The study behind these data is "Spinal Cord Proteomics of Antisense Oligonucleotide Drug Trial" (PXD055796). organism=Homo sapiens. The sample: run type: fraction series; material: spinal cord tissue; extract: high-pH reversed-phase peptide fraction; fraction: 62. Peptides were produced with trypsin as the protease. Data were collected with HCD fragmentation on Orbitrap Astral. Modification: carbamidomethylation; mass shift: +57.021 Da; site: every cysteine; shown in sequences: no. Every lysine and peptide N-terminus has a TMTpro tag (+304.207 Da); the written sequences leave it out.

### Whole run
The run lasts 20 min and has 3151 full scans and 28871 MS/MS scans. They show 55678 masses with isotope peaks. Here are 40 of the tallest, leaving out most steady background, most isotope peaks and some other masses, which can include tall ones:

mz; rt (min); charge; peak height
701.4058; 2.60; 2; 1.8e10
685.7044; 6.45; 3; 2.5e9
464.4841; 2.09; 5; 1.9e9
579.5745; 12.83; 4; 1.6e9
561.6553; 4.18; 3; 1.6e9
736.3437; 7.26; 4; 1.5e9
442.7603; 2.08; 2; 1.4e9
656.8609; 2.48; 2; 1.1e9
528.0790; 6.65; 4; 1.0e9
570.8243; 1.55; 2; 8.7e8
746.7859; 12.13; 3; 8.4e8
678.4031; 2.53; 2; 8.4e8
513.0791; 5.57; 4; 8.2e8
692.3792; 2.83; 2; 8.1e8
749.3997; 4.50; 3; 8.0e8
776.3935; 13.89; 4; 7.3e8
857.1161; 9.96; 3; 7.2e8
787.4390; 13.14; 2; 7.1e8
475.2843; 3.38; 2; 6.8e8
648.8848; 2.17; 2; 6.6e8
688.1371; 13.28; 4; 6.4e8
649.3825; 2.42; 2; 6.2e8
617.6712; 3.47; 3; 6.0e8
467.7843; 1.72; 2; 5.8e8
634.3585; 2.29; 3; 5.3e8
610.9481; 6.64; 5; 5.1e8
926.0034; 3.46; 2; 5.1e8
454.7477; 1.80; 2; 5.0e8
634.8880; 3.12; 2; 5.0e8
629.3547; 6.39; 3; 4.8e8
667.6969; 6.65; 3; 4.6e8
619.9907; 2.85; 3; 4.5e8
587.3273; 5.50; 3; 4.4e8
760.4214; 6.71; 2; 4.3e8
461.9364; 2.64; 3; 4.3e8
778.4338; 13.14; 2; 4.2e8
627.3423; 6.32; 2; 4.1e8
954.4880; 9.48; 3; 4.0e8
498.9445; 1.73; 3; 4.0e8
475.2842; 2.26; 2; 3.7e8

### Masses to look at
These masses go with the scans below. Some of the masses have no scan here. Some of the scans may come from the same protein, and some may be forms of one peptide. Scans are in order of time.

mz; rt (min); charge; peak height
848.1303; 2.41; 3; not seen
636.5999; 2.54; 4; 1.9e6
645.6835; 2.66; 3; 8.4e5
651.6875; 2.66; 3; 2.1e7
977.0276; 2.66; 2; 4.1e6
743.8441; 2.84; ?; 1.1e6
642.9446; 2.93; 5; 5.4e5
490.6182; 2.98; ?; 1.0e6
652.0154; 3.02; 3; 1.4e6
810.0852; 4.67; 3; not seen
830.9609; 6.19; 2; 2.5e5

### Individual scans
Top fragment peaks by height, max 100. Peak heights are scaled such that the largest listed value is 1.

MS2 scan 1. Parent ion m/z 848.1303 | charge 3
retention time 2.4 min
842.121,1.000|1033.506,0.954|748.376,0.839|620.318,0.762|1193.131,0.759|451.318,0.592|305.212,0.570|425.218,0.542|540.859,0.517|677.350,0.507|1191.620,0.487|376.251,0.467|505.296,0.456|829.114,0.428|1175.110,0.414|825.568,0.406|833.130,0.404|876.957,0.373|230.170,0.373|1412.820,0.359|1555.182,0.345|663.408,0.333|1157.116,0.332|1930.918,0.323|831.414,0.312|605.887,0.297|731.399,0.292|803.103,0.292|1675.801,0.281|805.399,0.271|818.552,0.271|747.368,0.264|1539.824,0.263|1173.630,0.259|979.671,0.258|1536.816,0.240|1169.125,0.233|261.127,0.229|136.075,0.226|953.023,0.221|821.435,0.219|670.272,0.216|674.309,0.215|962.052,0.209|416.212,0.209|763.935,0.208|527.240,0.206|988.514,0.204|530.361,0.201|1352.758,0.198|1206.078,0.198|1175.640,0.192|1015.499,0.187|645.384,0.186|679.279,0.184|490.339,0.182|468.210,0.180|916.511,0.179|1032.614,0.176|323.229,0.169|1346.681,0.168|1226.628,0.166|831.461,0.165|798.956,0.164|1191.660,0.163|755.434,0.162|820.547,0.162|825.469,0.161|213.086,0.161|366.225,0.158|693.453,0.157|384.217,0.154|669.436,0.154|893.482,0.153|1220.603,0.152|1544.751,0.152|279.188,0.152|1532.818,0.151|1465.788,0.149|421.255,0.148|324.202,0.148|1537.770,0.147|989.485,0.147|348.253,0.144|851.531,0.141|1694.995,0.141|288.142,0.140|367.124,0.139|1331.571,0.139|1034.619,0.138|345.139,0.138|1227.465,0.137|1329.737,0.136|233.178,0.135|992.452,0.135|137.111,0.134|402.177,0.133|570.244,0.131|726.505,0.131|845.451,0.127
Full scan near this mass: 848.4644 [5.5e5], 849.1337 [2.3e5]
Proposed sequence: AEDGATPSPSN[+0.9840]ETPKK (prob. 95%)
Source protein: Myristoylated alanine-rich C-kinase substrate (MARCKS, P29966)
Ions assigned: 305.212 whole tag; 345.139 internal-DGAT; 348.253 a_1; 376.251 b_1; 451.318 y_1; 505.296 b_2; 605.887 y_5++; 620.318 b_3; 663.408 y_6++; 677.350 b_4; 748.376 b_5; 755.434 y_8++; 798.956 y_9++; 831.414 b_6-H2O; 842.121 p-H2O+++; 953.023 y_13-H2O++; 962.052 y_13++; 1015.499 b_8-H2O; 1033.506 b_8; 1412.820 y_7

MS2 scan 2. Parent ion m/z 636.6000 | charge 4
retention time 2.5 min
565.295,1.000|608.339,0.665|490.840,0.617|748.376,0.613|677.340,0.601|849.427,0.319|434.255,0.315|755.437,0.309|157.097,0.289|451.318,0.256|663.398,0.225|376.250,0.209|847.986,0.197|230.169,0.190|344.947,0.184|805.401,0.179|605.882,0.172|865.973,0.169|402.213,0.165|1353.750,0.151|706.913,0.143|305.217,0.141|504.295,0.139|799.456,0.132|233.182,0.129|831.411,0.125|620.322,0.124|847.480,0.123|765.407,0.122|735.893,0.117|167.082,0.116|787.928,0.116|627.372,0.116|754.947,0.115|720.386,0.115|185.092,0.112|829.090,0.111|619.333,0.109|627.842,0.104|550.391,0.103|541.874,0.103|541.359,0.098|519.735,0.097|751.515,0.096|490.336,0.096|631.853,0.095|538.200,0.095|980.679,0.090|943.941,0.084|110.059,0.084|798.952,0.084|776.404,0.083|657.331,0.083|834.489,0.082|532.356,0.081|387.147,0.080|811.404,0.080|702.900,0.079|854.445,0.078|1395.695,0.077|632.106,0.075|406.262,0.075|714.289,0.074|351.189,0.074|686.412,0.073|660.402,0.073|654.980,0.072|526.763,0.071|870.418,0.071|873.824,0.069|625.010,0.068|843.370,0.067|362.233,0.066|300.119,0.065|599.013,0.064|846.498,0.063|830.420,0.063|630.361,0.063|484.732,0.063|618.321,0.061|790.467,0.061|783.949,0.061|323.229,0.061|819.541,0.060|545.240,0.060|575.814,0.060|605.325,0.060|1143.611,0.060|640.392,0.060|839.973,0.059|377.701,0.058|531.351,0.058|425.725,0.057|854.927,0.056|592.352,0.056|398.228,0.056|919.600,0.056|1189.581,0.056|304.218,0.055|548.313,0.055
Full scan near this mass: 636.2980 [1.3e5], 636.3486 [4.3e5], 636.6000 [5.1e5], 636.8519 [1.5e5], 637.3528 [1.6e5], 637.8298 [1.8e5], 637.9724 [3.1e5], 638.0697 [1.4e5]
Proposed sequence: AEDGATPSPSN[+0.9840]ETPKK isolated at M+1 (prob. 90%)
Source protein: Myristoylated alanine-rich C-kinase substrate (MARCKS, P29966)
Ions assigned: 300.119 internal-PSN[+0.9840]; 376.250 b_1; 387.147 internal-SPSN[+0.9840]; 451.318 y_1; 490.840 y_3++; 532.356 y_4-H2O++; 541.359 y_4++; 599.013 y_11+++; 605.882 y_5++; 620.322 b_3; 631.853 p-H2O++++; 632.106 p-H2O++++ isotope; 663.398 y_6++; 677.340 b_4; 706.913 y_7++; 720.386 a_5; 748.376 b_5; 755.437 y_8++; 798.952 y_9++; 799.456 y_9++ isotope; 831.411 b_6-H2O; 847.480 y_10++; 847.986 y_10++ isotope; 849.427 b_6; 980.679 y_3

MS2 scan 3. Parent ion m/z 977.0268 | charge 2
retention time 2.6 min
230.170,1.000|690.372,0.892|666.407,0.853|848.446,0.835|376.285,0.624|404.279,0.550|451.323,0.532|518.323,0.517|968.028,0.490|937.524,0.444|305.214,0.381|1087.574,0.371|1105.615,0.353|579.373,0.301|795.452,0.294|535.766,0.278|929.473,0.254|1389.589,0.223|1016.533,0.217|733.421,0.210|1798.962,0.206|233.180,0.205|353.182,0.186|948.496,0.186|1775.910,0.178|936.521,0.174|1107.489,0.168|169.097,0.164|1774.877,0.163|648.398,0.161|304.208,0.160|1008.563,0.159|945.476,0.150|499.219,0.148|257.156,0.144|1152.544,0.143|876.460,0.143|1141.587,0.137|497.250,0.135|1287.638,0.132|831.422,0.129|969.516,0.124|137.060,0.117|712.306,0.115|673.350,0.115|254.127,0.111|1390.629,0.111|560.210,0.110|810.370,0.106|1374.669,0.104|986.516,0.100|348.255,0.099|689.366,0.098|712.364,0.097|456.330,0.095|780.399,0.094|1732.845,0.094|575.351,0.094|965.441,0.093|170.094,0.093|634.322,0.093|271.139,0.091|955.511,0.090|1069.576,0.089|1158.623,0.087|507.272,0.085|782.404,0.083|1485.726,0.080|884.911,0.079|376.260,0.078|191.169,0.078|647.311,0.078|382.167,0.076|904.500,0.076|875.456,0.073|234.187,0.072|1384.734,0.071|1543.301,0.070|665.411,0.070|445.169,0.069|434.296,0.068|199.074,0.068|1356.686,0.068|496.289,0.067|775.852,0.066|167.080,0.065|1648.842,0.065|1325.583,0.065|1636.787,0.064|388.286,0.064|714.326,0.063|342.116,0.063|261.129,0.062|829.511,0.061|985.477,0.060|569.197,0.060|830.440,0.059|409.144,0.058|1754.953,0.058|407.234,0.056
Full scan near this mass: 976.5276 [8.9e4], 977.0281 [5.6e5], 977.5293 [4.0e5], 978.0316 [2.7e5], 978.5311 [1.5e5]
Proposed sequence: VNGDASPAAAESGAK (prob. 99%)
Source protein: Myristoylated alanine-rich C-kinase substrate (MARCKS, P29966)
Ions assigned: 169.097 internal-PA; 305.214 whole tag; 376.285 a_1; 404.279 b_1; 434.296 y_1-NH3; 451.323 y_1; 518.323 b_2; 575.351 b_3; 579.373 y_3; 648.398 y_4-H2O; 666.407 y_4; 673.350 b_4-NH3; 690.372 b_4; 795.452 y_5; 830.440 b_6-H2O; 831.422 b_6-NH3; 848.446 b_6; 937.524 y_7; 968.028 p-H2O++; 1008.563 y_8; 1016.533 b_8; 1069.576 b_9-H2O; 1087.574 b_9; 1105.615 y_9; 1141.587 b_10-NH3; 1158.623 b_10; 1287.638 b_11; 1356.686 b_12-H2O; 1374.669 b_12; 1485.726 b_14-NH3

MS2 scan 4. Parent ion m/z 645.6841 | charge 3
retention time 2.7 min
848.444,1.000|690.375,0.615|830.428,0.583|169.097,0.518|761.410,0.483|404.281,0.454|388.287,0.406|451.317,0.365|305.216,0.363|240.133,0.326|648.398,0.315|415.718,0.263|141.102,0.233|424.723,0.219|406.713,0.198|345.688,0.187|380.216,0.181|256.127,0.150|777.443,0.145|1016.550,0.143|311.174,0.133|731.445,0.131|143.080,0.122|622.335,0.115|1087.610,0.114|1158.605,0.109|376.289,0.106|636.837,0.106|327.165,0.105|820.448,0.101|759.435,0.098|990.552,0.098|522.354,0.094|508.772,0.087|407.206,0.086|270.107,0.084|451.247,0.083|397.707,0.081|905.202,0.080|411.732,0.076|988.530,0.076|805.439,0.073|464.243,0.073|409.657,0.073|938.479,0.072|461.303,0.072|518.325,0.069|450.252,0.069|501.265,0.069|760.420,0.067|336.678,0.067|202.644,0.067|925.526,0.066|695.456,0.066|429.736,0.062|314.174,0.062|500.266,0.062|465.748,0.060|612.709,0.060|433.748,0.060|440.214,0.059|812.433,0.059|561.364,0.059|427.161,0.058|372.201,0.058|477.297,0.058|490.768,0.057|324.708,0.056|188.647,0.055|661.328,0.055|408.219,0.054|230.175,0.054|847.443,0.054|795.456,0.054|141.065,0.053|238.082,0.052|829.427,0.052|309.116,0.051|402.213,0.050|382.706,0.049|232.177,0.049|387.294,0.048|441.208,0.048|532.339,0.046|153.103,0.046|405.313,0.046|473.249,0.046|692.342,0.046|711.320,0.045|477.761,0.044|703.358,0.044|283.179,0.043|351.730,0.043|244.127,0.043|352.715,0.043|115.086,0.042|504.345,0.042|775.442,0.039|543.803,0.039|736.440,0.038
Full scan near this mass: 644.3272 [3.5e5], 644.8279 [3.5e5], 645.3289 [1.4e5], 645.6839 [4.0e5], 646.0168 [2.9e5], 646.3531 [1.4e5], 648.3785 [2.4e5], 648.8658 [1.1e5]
Compared with scan 3, the neutral mass is about 18.01 Da lighter. The peaks in common include that scan's b_1, b_2, b_4, b_6, b_10 and y_1. Moved by the same mass: that scan's y_4 to 648.398, y_5 to 777.443, y_8 to 990.552, y_9 to 1087.610.
Proposed sequence: VNGDASPAAAES[-18.0106]GAK (prob. 75%); something unlisted (prob. 25%)
Source protein: Myristoylated alanine-rich C-kinase substrate (MARCKS, P29966), if the peptide is right
Ions assigned: 115.086 internal-AA-CO; 141.102 internal-PA-CO; 143.080 internal-AA; 169.097 internal-PA; 240.133 internal-PAA; 256.127 internal-ASP; 270.107 internal-AES[-18.0106]; 305.216 whole tag; 311.174 internal-PAAA; 324.708 y_4++; 327.165 internal-ASPA; 376.289 a_1; 380.216 y_5-H2O++; 404.281 b_1; 440.214 internal-PAAAE; 451.317 y_1; 473.249 y_13+++; 504.345 y_2-H2O; 518.325 b_2; 522.354 y_2; 561.364 y_3-H2O; 648.398 y_4; 690.375 b_4; 759.435 y_5-H2O; 760.420 y_5-NH3; 761.410 b_5; 777.443 y_5; 820.448 a_6; 830.428 b_6-H2O; 848.444 b_6; 990.552 y_8; 1087.610 y_9; 1158.605 b_10

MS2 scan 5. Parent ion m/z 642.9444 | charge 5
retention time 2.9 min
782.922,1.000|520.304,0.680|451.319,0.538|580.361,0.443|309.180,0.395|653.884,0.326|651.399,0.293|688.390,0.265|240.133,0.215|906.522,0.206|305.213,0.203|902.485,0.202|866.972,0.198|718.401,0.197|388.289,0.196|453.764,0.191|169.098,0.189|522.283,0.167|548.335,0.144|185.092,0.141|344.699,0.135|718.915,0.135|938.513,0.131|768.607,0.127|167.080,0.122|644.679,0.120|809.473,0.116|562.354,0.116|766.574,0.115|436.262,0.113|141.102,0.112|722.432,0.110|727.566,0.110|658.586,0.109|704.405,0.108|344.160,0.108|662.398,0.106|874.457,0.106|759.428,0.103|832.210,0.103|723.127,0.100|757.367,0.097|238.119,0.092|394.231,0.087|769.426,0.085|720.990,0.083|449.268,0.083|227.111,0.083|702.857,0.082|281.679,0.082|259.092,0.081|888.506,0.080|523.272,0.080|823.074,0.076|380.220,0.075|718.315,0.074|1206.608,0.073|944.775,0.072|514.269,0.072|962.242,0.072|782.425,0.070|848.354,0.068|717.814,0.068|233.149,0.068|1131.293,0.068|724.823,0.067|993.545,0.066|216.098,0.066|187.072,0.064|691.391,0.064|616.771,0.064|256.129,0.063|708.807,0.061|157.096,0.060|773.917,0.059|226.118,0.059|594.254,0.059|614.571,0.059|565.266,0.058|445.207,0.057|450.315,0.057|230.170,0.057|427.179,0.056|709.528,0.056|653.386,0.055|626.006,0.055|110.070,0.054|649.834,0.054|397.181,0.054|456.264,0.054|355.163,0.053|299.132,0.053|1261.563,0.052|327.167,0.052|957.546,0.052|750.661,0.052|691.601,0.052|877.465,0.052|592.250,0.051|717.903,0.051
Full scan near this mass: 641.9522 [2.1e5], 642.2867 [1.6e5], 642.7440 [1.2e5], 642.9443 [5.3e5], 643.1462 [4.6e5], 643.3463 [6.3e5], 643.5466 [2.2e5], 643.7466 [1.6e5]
Proposed sequence: GSAPAADKEEPAAAGSGAASPSAAEK (prob. 99%)
Source protein: Myristoylated alanine-rich C-kinase substrate (MARCKS, P29966)
Ions assigned: 141.102 internal-AP-CO; 157.096 internal-SP-CO; 167.080 internal-SP-H2O; 169.098 internal-AP; 185.092 internal-SP; 187.072 internal-AD; 216.098 internal-AGS; 238.119 internal-SAP-H2O; 240.133 internal-APA; 256.129 internal-SAP; 259.092 internal-EE; 281.679 y_2-H2O++; 305.213 whole tag; 327.167 internal-SAPA; 355.163 internal-PAAD; 427.179 internal-EEPA; 449.268 b_2; 451.319 y_1; 453.764 y_6++; 520.304 b_3; 548.335 internal-DK; 562.354 y_2-H2O; 580.361 y_2; 651.399 y_3; 653.884 b_8++; 688.390 b_5; 691.391 internal-KEE; 718.401 b_9++; 722.432 y_4; 759.428 b_6; 773.917 b_10-H2O++; 782.922 b_10++; 809.473 y_5; 866.972 b_12++; 874.457 b_7; 888.506 y_6-H2O; 902.485 b_13++; 906.522 y_6; 993.545 y_7

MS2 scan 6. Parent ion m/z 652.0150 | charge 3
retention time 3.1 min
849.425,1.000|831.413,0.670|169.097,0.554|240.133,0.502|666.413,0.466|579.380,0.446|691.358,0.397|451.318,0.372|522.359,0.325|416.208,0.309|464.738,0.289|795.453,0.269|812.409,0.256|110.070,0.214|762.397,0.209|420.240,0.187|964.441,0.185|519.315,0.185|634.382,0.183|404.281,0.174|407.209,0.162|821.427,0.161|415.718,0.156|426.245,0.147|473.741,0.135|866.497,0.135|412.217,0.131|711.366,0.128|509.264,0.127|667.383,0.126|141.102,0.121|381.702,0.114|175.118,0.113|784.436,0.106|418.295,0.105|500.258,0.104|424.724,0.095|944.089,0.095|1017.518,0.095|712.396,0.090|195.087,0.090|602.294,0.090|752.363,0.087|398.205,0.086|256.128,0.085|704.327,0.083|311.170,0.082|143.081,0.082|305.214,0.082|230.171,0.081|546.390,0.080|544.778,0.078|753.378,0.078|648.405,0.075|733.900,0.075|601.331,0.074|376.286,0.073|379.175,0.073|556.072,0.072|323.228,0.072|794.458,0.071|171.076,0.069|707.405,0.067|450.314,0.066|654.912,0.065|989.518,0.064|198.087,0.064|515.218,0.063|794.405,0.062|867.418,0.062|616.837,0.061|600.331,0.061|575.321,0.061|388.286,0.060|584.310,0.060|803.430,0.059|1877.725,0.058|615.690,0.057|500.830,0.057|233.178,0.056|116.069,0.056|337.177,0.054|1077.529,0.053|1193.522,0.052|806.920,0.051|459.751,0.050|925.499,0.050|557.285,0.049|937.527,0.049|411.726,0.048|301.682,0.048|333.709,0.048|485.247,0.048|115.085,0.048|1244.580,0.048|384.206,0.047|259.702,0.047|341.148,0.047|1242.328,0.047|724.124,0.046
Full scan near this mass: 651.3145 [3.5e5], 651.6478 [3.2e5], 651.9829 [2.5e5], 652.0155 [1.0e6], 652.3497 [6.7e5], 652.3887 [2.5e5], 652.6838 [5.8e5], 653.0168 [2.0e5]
Compared with scan 3, this peptide measures about 0.98 Da heavier. The peaks in common include that scan's b_1, y_1, y_3, y_4, y_5 and y_7. Moved by the same mass: that scan's b_2 to 519.315, b_4 to 691.358, b_6 to 849.425, b_8 to 1017.518.
Proposed sequence: VN[+0.9840]GDASPAAAESGAK (prob. 99%)
Source protein: Myristoylated alanine-rich C-kinase substrate (MARCKS, P29966)
Ions assigned: 240.133 internal-PAA; 256.128 internal-ASP; 305.214 whole tag; 311.170 internal-PAAA; 333.709 y_4++; 376.286 a_1; 404.281 b_1; 451.318 y_1; 519.315 b_2; 522.359 y_2; 579.380 y_3; 648.405 y_4-H2O; 666.413 y_4; 691.358 b_4; 762.397 b_5; 795.453 y_5; 831.413 b_6-H2O; 849.425 b_6; 866.497 y_6; 937.527 y_7; 989.518 a_8; 1017.518 b_8

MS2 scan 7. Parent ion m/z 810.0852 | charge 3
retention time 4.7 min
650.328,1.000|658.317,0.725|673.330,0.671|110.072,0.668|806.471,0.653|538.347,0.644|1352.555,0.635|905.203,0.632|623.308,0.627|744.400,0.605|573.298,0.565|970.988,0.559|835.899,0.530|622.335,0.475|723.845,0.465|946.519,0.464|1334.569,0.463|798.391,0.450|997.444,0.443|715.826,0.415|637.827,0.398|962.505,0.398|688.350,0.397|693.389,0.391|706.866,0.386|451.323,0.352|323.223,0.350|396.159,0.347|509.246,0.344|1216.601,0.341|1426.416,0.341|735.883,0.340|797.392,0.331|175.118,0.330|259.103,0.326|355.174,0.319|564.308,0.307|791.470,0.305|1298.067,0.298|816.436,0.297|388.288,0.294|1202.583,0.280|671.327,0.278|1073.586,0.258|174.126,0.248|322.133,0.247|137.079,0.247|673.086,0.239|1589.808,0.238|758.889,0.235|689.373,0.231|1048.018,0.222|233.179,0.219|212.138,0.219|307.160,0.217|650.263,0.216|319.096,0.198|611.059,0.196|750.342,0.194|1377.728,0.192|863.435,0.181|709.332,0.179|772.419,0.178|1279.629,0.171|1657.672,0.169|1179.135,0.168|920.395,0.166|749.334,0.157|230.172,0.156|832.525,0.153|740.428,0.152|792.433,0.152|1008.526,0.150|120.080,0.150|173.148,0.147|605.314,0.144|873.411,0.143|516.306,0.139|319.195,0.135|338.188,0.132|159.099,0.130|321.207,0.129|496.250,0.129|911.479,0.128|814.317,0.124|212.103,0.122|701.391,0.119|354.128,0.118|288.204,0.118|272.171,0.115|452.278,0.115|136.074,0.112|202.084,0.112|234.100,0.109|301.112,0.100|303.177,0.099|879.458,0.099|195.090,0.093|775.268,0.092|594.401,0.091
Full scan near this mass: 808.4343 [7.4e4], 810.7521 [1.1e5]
Proposed sequence: TDEFPRHGSN[+0.9840]IEAMSK (prob. 25%); TDEFPR[+0.9840]HGSNIEAMSK (prob. 20%); something unlisted (prob. 55%)
These differ only in where the modification sits.
Source protein: Acetyl-CoA acetyltransferase, cytosolic (ACAT2, Q9BWD1), if the peptide is right
Ions assigned (best match): 110.072 H immonium; 120.080 F immonium; 451.323 y_1; 538.347 y_2; 622.335 a_3; 650.328 b_3; 723.845 b_10++; 740.428 y_4; 758.889 y_11-H2O++; 797.392 b_4; 816.436 y_12++; 835.899 b_12-H2O++

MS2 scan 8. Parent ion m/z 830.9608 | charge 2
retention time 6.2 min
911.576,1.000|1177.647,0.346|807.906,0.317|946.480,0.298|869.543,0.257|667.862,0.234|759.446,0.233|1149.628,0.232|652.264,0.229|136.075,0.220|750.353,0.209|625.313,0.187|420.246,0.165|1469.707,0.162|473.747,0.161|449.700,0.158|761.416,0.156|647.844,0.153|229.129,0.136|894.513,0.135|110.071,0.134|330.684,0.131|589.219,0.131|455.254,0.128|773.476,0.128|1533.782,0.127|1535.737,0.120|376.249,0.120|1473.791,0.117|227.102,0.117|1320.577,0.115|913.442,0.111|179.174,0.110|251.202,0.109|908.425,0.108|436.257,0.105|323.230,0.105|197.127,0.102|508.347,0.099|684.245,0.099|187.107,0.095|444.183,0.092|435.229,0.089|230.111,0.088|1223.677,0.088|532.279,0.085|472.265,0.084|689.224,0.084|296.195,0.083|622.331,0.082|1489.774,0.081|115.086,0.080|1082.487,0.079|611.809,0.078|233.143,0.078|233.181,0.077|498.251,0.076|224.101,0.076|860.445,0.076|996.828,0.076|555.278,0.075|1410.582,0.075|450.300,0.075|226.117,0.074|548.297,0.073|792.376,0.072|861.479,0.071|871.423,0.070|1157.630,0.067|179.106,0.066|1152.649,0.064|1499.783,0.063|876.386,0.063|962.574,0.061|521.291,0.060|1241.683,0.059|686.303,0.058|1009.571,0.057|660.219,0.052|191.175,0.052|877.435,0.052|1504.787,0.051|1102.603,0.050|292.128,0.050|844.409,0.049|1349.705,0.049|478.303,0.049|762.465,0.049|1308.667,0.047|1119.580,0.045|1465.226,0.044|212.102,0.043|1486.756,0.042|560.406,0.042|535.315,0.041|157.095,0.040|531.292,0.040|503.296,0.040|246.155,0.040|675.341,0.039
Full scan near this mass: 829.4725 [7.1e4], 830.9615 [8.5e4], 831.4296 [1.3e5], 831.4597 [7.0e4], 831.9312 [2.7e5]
Proposed sequence: N[+0.9840]AGSDPVVIVSAAR (prob. 50%); something unlisted (prob. 50%)
Source protein: Acetyl-CoA acetyltransferase, cytosolic (ACAT2, Q9BWD1), if the peptide is right
Ions assigned: 229.129 y_2-NH3; 246.155 y_2; 420.246 b_1; 503.296 y_5; 548.297 b_3; 750.353 b_5; 911.576 y_9; 946.480 b_7; 1009.571 y_10-NH3; 1152.649 y_12-H2O; 1223.677 y_13-H2O; 1241.683 y_13

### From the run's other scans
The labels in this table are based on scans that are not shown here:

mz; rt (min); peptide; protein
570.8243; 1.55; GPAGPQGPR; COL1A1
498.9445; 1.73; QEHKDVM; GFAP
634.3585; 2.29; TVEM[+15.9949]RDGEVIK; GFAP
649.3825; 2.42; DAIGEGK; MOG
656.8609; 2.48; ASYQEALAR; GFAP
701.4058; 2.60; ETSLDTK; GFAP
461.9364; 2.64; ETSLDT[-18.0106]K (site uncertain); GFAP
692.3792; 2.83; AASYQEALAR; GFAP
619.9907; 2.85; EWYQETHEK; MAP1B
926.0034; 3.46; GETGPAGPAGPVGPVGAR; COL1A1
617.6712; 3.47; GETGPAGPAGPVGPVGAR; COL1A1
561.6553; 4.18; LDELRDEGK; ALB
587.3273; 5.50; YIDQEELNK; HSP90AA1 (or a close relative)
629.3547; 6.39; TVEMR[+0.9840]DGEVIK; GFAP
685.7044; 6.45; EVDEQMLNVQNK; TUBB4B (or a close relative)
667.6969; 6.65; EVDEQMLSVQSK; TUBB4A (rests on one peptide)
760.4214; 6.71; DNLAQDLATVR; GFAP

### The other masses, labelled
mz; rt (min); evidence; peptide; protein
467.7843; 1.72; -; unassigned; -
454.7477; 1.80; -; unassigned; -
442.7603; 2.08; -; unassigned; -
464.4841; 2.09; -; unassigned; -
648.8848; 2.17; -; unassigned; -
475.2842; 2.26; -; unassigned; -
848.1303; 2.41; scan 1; AEDGATPSPSN[+0.9840]ETPKK; MARCKS
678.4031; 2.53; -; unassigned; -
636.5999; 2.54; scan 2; AEDGATPSPSN[+0.9840]ETPKK isolated at M+1; MARCKS
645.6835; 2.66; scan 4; VNGDASPAAAES[-18.0106]GAK (uncertain); MARCKS, if the peptide is right
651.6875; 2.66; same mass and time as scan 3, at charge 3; VNGDASPAAAESGAK; MARCKS
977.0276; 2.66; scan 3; VNGDASPAAAESGAK; MARCKS
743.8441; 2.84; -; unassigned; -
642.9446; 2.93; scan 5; GSAPAADKEEPAAAGSGAASPSAAEK; MARCKS
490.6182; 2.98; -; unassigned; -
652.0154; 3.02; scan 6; VN[+0.9840]GDASPAAAESGAK; MARCKS
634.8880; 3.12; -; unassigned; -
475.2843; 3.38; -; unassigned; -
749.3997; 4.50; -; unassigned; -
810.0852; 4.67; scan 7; TDEFPRHGSN[+0.9840]IEAMSK (only a guess); ACAT2, if the peptide is right
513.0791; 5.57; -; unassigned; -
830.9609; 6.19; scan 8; N[+0.9840]AGSDPVVIVSAAR (only a guess); ACAT2, if the peptide is right
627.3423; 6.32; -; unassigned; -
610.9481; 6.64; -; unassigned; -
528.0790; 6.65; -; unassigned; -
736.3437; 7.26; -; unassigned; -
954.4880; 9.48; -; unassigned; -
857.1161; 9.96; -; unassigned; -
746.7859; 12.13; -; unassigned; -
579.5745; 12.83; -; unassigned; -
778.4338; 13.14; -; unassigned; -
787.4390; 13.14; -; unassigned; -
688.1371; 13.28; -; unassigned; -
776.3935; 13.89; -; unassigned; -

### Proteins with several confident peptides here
- Scans 1, 2, 3, 5 and 6: 3 peptides of Myristoylated alanine-rich C-kinase substrate (MARCKS, P29966). These scans cover residues 41-55, 62-87 and 138-153 of its 332 residues. Scan 4 may belong here too.